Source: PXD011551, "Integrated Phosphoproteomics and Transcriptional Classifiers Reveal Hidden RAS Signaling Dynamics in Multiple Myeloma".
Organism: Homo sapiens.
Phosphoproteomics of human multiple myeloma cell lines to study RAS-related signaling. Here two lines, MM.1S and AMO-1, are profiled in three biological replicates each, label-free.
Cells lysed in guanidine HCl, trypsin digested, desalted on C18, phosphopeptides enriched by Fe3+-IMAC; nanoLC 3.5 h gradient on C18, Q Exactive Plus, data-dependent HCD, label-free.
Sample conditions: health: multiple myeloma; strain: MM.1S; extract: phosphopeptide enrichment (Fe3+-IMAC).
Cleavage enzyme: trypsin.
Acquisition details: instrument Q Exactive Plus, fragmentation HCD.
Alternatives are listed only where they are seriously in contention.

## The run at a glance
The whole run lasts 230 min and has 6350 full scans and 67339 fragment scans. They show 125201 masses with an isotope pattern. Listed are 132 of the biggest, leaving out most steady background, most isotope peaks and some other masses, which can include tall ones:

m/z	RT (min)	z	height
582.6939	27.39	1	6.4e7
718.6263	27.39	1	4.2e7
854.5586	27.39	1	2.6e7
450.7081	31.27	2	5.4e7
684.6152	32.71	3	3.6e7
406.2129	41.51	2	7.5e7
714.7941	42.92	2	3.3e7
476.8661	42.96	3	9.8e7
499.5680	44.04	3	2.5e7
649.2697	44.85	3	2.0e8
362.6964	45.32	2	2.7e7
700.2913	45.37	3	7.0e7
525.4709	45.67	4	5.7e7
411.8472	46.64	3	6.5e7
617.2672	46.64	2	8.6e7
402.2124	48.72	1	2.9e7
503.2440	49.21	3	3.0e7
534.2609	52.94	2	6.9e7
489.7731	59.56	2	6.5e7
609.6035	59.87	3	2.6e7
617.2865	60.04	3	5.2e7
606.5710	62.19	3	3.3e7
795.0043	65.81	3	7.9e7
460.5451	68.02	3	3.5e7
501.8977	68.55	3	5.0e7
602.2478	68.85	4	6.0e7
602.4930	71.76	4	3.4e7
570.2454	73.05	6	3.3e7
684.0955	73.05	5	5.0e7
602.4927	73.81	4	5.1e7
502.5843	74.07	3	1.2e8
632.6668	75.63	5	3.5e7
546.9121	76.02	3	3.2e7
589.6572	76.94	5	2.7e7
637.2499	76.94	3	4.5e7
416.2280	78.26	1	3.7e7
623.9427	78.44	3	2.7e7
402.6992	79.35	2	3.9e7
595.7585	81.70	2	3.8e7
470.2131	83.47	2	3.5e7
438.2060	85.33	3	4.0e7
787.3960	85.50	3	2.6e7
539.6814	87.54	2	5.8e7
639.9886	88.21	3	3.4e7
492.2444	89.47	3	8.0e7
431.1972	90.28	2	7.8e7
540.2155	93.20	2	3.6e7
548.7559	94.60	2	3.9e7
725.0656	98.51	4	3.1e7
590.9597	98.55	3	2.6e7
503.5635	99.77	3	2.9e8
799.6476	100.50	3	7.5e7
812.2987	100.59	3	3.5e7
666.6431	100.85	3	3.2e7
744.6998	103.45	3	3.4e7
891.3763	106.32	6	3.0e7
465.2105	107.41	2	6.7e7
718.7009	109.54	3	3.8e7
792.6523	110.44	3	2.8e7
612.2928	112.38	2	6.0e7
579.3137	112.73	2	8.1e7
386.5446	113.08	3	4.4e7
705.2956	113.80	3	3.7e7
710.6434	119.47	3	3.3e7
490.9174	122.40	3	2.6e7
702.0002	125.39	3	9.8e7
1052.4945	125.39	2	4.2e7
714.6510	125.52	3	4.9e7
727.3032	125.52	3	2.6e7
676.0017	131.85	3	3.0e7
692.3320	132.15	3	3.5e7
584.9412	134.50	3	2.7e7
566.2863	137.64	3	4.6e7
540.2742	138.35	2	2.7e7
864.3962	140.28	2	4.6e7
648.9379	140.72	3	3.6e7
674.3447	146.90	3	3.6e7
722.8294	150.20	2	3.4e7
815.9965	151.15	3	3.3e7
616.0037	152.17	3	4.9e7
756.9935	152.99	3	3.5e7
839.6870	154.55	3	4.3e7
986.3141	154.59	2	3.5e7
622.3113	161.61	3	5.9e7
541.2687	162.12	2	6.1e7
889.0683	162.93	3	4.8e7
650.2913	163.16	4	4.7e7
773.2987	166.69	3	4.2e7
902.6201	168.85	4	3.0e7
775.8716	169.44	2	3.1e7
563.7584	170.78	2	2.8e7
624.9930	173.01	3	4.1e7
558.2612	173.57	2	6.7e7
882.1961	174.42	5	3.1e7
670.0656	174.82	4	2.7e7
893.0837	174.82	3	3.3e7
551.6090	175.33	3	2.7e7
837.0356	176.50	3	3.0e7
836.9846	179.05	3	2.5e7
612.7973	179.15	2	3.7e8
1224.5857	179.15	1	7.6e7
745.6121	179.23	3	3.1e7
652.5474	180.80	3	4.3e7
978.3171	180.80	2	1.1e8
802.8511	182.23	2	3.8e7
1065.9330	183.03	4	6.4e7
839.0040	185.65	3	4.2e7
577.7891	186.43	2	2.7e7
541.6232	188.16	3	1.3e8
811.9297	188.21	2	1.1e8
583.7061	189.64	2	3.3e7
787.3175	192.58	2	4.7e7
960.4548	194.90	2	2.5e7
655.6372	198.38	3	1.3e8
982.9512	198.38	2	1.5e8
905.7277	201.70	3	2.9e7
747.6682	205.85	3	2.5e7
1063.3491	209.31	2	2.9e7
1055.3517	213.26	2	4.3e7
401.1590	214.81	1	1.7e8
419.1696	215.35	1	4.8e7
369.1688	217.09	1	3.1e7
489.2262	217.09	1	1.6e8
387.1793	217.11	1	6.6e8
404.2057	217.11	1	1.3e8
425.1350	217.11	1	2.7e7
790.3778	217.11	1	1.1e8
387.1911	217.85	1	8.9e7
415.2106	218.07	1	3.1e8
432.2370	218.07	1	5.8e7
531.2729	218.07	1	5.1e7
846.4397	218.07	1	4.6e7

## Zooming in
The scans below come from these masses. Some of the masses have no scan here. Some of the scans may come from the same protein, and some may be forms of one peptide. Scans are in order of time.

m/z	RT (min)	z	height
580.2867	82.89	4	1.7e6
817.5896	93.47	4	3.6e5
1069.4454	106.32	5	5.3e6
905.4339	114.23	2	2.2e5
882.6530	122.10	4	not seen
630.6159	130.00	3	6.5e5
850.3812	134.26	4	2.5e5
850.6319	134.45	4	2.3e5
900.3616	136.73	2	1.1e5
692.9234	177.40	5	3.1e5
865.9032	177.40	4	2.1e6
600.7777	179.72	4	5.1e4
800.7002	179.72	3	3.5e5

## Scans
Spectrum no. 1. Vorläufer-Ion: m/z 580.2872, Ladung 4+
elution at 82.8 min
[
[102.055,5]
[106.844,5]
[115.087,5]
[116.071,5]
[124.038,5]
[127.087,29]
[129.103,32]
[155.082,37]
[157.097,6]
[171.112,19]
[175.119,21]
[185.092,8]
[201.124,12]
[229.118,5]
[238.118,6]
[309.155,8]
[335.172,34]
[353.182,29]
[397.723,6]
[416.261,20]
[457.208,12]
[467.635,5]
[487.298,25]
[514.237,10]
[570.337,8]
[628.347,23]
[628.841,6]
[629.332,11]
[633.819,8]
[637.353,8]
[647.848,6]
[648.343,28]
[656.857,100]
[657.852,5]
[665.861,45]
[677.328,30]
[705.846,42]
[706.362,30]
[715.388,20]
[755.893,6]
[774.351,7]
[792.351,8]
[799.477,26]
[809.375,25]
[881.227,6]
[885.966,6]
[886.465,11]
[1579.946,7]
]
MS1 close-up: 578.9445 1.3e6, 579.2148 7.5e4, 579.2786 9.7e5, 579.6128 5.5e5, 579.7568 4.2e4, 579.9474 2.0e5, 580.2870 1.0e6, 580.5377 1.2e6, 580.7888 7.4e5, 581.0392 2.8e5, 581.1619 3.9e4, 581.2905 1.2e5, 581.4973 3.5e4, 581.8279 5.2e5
Sequence: PGPTPSGTNVGSSGRS[Phospho]PSKAVAAR - 0.75; else PGPTPSGTNVGSS[Phospho]GRSPSKAVAAR - 0.10
The peaks do not settle the modification site.
Protein: Protein transport protein Sec61 subunit beta (SEC61B, P60468)
What each peak is (best match): 127.09 a_2, 129.10 internal-VG-CO, 155.08 b_2, 157.10 internal-VG, 171.11 internal-AV, 175.12 y_1, 185.09 internal-PS, 335.17 b_4-H2O, 353.18 b_4, 416.26 y_4, 487.30 y_5, 628.35 y_13-H3PO4²⁺, 633.82 y_12²⁺, 656.86 y_14-H3PO4²⁺, 677.33 y_13²⁺, 705.85 y_14²⁺, 792.35 b_9-NH3, 799.48 y_8, 809.38 b_9, 885.97 y_19-H3PO4²⁺, 886.47 y_19-H3PO4²⁺ iso1

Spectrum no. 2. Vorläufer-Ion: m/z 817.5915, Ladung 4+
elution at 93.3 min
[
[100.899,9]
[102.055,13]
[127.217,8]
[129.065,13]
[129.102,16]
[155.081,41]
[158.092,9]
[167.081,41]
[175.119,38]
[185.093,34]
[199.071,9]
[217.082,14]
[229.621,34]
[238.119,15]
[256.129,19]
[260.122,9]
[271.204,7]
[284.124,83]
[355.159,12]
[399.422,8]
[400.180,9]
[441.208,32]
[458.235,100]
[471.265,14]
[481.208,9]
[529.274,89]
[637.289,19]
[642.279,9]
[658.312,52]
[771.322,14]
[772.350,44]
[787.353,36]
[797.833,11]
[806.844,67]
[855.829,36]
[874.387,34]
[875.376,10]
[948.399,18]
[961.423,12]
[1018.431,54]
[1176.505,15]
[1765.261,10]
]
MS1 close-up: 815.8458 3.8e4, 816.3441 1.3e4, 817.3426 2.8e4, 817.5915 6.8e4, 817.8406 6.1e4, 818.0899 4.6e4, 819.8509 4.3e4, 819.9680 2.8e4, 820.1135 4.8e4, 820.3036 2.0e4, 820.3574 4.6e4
Sequence: no reliable match

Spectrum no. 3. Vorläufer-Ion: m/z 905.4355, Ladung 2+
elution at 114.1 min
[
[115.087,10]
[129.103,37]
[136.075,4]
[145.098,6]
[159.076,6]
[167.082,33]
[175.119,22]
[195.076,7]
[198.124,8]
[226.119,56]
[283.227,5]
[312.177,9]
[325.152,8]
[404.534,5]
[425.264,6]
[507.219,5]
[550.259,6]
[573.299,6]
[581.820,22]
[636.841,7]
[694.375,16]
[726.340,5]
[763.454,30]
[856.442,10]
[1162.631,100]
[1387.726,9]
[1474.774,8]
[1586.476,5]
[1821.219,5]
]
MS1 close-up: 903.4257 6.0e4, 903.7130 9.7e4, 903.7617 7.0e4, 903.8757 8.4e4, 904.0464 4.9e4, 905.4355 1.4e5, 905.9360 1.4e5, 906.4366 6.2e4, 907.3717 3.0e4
Sequence: ASPS[Phospho]PQPSSQPLQIHR - 0.65; else AS[Phospho]PSPQPSSQPLQIHR - 0.25
The peaks do not settle the modification site.
Protein: Echinoderm microtubule-associated protein-like 4 (EML4, Q9HC35)
What each peak is (best match): 159.08 b_2, 175.12 y_1, 198.12 internal-PQ-CO, 226.12 internal-PQ, 312.18 y_2, 325.15 b_4-H3PO4, 425.26 y_3, 550.26 b_6-H3PO4, 581.82 y_10²⁺, 636.84 y_11-H2O²⁺, 694.38 y_12²⁺, 763.45 y_6, 856.44 precursor-H3PO4²⁺, 1162.63 y_10

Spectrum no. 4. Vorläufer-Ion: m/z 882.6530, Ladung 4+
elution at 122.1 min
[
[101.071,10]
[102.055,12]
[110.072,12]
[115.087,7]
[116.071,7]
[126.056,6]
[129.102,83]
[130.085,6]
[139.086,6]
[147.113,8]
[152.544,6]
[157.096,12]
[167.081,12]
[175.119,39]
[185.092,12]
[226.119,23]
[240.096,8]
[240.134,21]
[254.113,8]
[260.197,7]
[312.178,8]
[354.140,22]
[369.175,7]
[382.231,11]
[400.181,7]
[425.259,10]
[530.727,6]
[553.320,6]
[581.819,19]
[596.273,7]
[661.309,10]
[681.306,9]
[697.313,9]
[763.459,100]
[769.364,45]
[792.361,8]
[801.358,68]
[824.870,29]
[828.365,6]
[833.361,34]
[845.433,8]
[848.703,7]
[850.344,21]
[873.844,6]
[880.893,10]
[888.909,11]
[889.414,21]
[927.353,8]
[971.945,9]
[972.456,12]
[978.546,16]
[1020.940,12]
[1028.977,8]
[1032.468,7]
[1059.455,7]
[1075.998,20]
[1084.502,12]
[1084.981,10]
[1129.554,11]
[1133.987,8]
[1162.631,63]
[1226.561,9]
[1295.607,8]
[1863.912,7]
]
Sequence: KEESHSNDQS[Phospho]PQIRASPS[Phospho]PQPSSQPLQIHR selected as M+2 - 0.35; else KEESHSNDQSPQIRAS[Phospho]PS[Phospho]PQPSSQPLQIHR selected as M+2 - 0.15; else KEESHS[Phospho]NDQSPQIRASPS[Phospho]PQPSSQPLQIHR selected as M+2 - 0.10; else KEES[Phospho]HSNDQSPQIRASPS[Phospho]PQPSSQPLQIHR selected as M+2 - 0.10
The peaks do not settle the modification site.
Protein: Echinoderm microtubule-associated protein-like 4 (EML4, Q9HC35), if the peptide is right
What each peak is (best match): 101.07 immonium Q, 102.06 immonium E, 110.07 immonium H, 175.12 y_1, 185.09 b_3-H2O²⁺, 226.12 internal-PQ, 240.13 b_2-H2O, 312.18 y_2, 354.14 internal-ESH, 369.18 b_3-H2O, 382.23 y_6²⁺, 400.18 internal-QPSS, 425.26 y_3, 553.32 y_4, 581.82 y_10²⁺, 763.46 y_6, 769.36 y_13-NH3²⁺, 888.91 b_16-H3PO4²⁺, 889.41 b_16-H3PO4²⁺ iso1, 978.55 y_8, 1020.94 b_18-H3PO4²⁺, 1162.63 y_10

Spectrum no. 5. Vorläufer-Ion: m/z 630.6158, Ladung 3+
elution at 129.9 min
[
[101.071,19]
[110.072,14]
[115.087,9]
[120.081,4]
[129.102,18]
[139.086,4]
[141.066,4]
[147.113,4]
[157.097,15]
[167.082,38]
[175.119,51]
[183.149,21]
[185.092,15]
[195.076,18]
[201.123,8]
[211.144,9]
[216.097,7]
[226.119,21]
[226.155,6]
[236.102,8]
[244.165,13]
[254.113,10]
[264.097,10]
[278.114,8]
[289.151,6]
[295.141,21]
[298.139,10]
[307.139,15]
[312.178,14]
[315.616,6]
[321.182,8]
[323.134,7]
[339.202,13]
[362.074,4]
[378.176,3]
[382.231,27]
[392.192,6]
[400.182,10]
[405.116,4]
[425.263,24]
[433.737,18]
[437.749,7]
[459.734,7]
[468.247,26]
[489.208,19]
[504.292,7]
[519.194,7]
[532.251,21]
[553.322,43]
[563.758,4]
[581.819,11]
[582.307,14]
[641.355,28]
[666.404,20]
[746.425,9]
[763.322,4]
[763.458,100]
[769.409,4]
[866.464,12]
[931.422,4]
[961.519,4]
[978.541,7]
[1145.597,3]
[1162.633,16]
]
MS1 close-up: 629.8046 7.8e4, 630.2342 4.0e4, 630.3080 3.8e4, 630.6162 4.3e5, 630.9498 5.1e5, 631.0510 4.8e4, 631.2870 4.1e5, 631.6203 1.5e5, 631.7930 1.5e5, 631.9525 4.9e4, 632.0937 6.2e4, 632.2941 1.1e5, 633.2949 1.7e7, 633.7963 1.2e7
Sequence: AS[Phospho]PS[Phospho]PQPSSQPLQIHR - 0.99
Protein: Echinoderm microtubule-associated protein-like 4 (EML4, Q9HC35)
What each peak is: 101.07 immonium Q, 110.07 immonium H, 141.07 b_2-H3PO4, 175.12 y_1, 312.18 y_2, 339.20 internal-QPL, 382.23 y_6²⁺, 400.18 internal-QPSS, 405.12 b_4-H3PO4, 425.26 y_3, 437.75 y_7-NH3²⁺, 553.32 y_4, 581.82 y_10²⁺, 666.40 y_5, 746.43 y_6-NH3, 763.46 y_6, 961.52 y_8-NH3, 978.54 y_8, 1145.60 y_10-NH3, 1162.63 y_10

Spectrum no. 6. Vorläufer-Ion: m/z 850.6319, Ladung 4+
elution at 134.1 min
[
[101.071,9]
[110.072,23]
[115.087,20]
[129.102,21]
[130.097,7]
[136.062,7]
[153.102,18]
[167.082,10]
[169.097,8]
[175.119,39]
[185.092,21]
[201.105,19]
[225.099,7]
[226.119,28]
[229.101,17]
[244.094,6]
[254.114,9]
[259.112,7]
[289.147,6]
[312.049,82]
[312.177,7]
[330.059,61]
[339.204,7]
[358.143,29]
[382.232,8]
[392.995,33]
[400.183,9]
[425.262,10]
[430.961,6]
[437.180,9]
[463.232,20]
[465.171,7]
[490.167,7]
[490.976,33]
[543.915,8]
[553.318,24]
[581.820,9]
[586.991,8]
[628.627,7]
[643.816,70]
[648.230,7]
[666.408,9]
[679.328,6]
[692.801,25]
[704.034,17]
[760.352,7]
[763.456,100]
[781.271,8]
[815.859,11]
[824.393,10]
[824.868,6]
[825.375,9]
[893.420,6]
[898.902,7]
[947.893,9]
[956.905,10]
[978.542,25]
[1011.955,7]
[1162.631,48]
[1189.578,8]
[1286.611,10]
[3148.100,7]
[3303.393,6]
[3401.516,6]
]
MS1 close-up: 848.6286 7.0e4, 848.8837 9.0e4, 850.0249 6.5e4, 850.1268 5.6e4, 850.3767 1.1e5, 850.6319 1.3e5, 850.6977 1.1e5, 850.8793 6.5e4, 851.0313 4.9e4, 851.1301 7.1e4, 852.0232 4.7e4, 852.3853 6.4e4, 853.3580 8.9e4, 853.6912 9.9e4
Sequence: EESHSNDQS[Phospho]PQIRASPS[Phospho]PQPSSQPLQIHR selected as M+2 - 0.50; else EESHS[Phospho]NDQSPQIRASPS[Phospho]PQPSSQPLQIHR selected as M+2 - 0.10; else EES[Phospho]HSNDQSPQIRASPS[Phospho]PQPSSQPLQIHR selected as M+2 - 0.10; else EESHSNDQSPQIRAS[Phospho]PS[Phospho]PQPSSQPLQIHR selected as M+2 - 0.05
The peaks do not settle the modification site.
Protein: Echinoderm microtubule-associated protein-like 4 (EML4, Q9HC35), if the peptide is right
What each peak is (best match): 101.07 immonium Q, 110.07 immonium H, 175.12 y_1, 312.18 y_2, 339.20 internal-PQI, 382.23 y_6²⁺, 400.18 internal-QPSS, 425.26 y_3, 465.17 b_4-H2O, 490.17 internal-PS[Phospho]PQ, 553.32 y_4, 581.82 y_10²⁺, 666.41 y_5, 763.46 y_6, 781.27 b_7-H2O, 824.39 y_21³⁺, 824.87 b_15-H3PO4²⁺, 825.38 b_15-H3PO4²⁺ iso1, 956.91 b_17-H3PO4²⁺, 978.54 y_8, 1162.63 y_10

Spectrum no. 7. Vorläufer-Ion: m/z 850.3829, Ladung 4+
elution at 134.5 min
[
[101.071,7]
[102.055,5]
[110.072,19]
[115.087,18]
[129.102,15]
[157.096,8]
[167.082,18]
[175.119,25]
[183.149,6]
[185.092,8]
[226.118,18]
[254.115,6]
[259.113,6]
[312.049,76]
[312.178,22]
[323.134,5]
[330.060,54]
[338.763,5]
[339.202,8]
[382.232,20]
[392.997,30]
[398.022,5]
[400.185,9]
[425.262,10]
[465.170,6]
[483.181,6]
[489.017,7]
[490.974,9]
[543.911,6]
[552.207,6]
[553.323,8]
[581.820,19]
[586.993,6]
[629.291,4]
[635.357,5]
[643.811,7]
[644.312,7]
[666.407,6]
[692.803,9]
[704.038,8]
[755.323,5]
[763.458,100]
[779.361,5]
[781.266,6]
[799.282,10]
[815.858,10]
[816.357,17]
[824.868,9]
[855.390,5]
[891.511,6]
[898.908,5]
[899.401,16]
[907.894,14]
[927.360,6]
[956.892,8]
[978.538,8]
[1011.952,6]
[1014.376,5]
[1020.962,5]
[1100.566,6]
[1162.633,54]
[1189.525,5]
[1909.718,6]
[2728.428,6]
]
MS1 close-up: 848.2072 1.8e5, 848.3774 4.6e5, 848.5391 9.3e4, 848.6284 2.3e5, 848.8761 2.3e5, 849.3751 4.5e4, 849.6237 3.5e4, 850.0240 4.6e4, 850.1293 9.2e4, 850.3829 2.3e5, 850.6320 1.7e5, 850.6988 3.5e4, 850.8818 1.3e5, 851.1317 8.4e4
Sequence: EESHSNDQSPQIRAS[Phospho]PS[Phospho]PQPSSQPLQIHR selected as M+1 - 0.80; else EESHSNDQS[Phospho]PQIRASPS[Phospho]PQPSSQPLQIHR selected as M+1 - 0.15
The peaks do not settle the modification site.
Protein: Echinoderm microtubule-associated protein-like 4 (EML4, Q9HC35)
What each peak is (best match): 101.07 immonium Q, 102.06 a_1, 110.07 immonium H, 157.10 internal-SP-CO, 167.08 internal-SP-H2O, 175.12 y_1, 185.09 internal-SP, 226.12 internal-PQ, 312.18 y_2, 339.20 internal-PQI, 382.23 y_6²⁺, 400.19 internal-QPSS, 425.26 y_3, 465.17 b_4-H2O, 483.18 b_4, 552.21 b_5-H2O, 553.32 y_4, 581.82 y_10²⁺, 666.41 y_5, 763.46 y_6, 781.27 b_7-H2O, 799.28 b_7, 824.87 b_15-H3PO4²⁺, 891.51 y_7, 956.89 b_17-H3PO4²⁺, 978.54 y_8, 1014.38 b_9, 1162.63 y_10

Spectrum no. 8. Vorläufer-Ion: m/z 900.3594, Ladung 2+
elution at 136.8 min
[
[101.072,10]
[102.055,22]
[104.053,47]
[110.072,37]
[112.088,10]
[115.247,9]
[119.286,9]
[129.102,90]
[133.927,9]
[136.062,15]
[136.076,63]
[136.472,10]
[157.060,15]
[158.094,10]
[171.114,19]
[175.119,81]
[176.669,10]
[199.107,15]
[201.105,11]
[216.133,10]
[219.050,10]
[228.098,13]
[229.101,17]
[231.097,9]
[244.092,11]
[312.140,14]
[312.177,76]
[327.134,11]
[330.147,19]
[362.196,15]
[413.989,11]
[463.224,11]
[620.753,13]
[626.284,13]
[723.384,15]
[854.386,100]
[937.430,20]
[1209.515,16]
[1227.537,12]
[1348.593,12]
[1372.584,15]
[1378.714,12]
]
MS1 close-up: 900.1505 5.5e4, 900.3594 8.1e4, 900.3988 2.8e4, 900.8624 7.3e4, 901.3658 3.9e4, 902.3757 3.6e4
Sequence: TPMYGSQT[Phospho]PMYGSGSR - 0.95
Protein: Transcription elongation factor SPT5 (SUPT5H, O00267)
What each peak is: 101.07 immonium Q, 104.05 immonium M, 112.09 immonium R-NH3, 136.08 immonium Y, 158.09 y_1-NH3, 171.11 a_2, 175.12 y_1, 199.11 b_2, 201.11 internal-PM-CO, 229.10 internal-PM, 312.14 b_3-H2O, 330.15 b_3, 463.22 y_5, 626.28 y_6, 854.39 y_8, 1372.58 y_13-H3PO4

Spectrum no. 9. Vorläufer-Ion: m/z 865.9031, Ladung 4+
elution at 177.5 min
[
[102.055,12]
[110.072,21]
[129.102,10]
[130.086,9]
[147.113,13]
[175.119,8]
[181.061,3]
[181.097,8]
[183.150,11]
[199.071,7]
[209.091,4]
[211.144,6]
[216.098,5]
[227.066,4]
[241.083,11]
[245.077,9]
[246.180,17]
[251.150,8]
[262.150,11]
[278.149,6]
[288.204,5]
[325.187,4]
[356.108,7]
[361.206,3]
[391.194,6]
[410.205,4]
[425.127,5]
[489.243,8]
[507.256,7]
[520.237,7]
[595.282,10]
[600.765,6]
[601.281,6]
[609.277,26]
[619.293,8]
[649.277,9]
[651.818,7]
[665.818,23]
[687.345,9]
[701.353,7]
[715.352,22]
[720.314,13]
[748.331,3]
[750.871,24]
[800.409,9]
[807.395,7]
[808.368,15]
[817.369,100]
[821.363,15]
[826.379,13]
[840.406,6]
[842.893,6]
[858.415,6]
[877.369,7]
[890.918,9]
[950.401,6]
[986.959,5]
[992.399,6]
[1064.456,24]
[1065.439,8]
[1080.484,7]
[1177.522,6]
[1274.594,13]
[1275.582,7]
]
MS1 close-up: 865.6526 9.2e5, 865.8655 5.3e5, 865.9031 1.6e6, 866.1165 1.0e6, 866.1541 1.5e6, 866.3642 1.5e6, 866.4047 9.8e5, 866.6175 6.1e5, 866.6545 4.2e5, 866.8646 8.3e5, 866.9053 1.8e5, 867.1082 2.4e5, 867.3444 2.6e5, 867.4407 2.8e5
Sequence: APVSSTESVIQSNTPT[Phospho]PPPSQPLNETAEEESR selected as M+1 - 0.45; else APVSSTESVIQSNT[Phospho]PTPPPSQPLNETAEEESR selected as M+1 - 0.35; else APVSSTESVIQS[Phospho]NTPTPPPSQPLNETAEEESR selected as M+1 - 0.05
The peaks do not settle the modification site.
Protein: Echinoderm microtubule-associated protein-like 4 (EML4, Q9HC35)
What each peak is (best match): 102.06 immonium E, 175.12 y_1, 262.15 y_2, 325.19 internal-PLN, 391.19 y_3, 410.21 internal-PPSQ, 507.26 internal-PPPSQ, 520.24 y_4, 601.28 internal-PVSSTE, 649.28 y_5, 720.31 y_6, 821.36 y_7, 840.41 b_9-H2O, 858.42 b_9, 890.92 y_16²⁺, 950.40 y_8, 1064.46 y_9, 1080.48 y_19²⁺, 1177.52 y_10, 1274.59 y_11

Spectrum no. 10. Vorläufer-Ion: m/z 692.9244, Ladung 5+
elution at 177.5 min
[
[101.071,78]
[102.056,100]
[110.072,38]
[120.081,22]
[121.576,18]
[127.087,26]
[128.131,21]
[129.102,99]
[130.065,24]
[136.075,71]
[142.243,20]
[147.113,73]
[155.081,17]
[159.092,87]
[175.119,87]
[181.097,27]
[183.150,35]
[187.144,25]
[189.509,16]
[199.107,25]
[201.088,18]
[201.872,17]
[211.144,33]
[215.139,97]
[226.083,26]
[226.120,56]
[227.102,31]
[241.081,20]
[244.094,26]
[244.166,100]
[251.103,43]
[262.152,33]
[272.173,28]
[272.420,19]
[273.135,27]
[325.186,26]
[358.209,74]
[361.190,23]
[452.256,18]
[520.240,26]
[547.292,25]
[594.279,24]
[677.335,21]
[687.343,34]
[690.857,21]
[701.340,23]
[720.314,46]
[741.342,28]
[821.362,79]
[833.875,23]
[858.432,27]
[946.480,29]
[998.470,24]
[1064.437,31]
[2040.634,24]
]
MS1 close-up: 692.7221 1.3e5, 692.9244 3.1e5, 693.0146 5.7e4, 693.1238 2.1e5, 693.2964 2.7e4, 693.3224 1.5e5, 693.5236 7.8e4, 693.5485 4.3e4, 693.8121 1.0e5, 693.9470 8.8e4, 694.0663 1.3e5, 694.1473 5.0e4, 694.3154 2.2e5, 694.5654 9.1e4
Sequence: APVSSTESVIQSNTPT[Phospho]PPPSQPLNETAEEESR selected as M+1 - 0.35; else APVSSTESVIQSNTPTPPPS[Phospho]QPLNETAEEESR selected as M+1 - 0.20
The peaks do not settle the modification site.
Protein: Echinoderm microtubule-associated protein-like 4 (EML4, Q9HC35), if the peptide is right
What each peak is (best match): 101.07 immonium Q, 102.06 immonium E, 175.12 y_1, 262.15 y_2, 520.24 y_4, 720.31 y_6, 741.34 b_8-H2O, 821.36 y_7, 833.88 y_15-NH3²⁺, 858.43 b_9, 1064.44 y_9

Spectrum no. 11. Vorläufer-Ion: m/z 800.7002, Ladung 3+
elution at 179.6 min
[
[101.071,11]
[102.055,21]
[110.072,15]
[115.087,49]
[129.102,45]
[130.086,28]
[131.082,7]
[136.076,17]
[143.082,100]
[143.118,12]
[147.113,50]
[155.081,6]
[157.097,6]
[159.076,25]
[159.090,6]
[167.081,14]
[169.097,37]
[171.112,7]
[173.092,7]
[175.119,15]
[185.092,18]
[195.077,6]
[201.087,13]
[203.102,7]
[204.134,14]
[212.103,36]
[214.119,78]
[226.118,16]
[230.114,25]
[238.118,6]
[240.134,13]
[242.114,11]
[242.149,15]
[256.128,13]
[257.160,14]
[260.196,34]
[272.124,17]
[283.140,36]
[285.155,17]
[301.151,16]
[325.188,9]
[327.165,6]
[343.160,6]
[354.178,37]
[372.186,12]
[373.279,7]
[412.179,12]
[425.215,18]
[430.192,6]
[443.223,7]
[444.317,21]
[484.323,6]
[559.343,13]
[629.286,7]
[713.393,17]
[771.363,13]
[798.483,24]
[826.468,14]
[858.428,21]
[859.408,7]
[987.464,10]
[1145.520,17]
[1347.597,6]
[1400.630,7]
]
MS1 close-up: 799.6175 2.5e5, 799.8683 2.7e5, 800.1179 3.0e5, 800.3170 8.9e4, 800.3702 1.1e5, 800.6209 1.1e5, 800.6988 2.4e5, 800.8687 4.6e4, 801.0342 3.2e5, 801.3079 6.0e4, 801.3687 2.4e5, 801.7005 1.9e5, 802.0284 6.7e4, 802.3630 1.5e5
Sequence: AAAASAAEAGIATTGTEDS[Phospho]DDALLK - 0.85; else AAAASAAEAGIATTGT[Phospho]EDSDDALLK - 0.05
The peaks do not settle the modification site.
Protein: Putative PIP5K1A and PSMD4-like protein (PIPSL, A2A3N6) (or a close relative)
What each peak is (best match): 102.06 immonium E, 115.09 a_2, 129.10 y_1-H2O, 130.09 y_1-NH3, 131.08 internal-AS-CO, 143.08 b_2, 143.12 internal-GI-CO, 147.11 y_1, 155.08 internal-AT-H2O, 159.08 internal-AS, 171.11 internal-GI, 173.09 internal-AT, 185.09 internal-TT-H2O, 201.09 internal-AE, 203.10 internal-TT, 212.10 internal-AAS-H2O, 214.12 b_3, 230.11 internal-AAS, 242.15 internal-AGI, 257.16 a_4, 260.20 y_2, 272.12 internal-AAE, 285.16 b_4, 301.15 internal-AAAS, 343.16 internal-AAEA, 354.18 b_5-H2O, 372.19 b_5, 373.28 y_3, 412.18 y_7-H2O²⁺, 425.22 b_6-H2O, 443.22 b_6, 444.32 y_4, 559.34 y_5, 771.36 b_10, 858.43 y_8-H3PO4, 987.46 y_9-H3PO4, 1145.52 y_11-H3PO4

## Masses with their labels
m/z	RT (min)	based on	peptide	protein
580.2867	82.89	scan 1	PGPTPSGTNVGSSGRS[Phospho]PSKAVAAR (site uncertain)	SEC61B
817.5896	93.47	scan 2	unknown	-
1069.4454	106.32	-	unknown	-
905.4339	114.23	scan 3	ASPS[Phospho]PQPSSQPLQIHR (site uncertain)	EML4
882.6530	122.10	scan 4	KEESHSNDQS[Phospho]PQIRASPS[Phospho]PQPSSQPLQIHR selected as M+2 (only a guess)	EML4, if the peptide is right
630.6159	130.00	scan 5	AS[Phospho]PS[Phospho]PQPSSQPLQIHR	EML4
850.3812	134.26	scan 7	EESHSNDQSPQIRAS[Phospho]PS[Phospho]PQPSSQPLQIHR selected as M+1 (site uncertain)	EML4
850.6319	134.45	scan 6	EESHSNDQS[Phospho]PQIRASPS[Phospho]PQPSSQPLQIHR selected as M+2 (uncertain)	EML4, if the peptide is right
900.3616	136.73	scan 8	TPMYGSQT[Phospho]PMYGSGSR	SUPT5H
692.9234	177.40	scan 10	APVSSTESVIQSNTPT[Phospho]PPPSQPLNETAEEESR selected as M+1 (only a guess)	EML4, if the peptide is right
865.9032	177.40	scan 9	APVSSTESVIQSNTPT[Phospho]PPPSQPLNETAEEESR selected as M+1 (site uncertain)	EML4
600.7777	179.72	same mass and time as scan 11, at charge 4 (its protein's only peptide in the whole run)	AAAASAAEAGIATTGTEDS[Phospho]DDALLK (site uncertain)	PIPSL (or a close relative) (rests on one peptide)
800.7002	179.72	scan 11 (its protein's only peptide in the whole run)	AAAASAAEAGIATTGTEDS[Phospho]DDALLK (site uncertain)	PIPSL (or a close relative) (rests on one peptide)

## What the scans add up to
- Scans 3, 5, 7 and 9: 3 peptides of Echinoderm microtubule-associated protein-like 4 (EML4, Q9HC35). These scans cover residues 130-158 and 884-915 of its 981 residues. Scans 4, 6 and 10 may belong here too.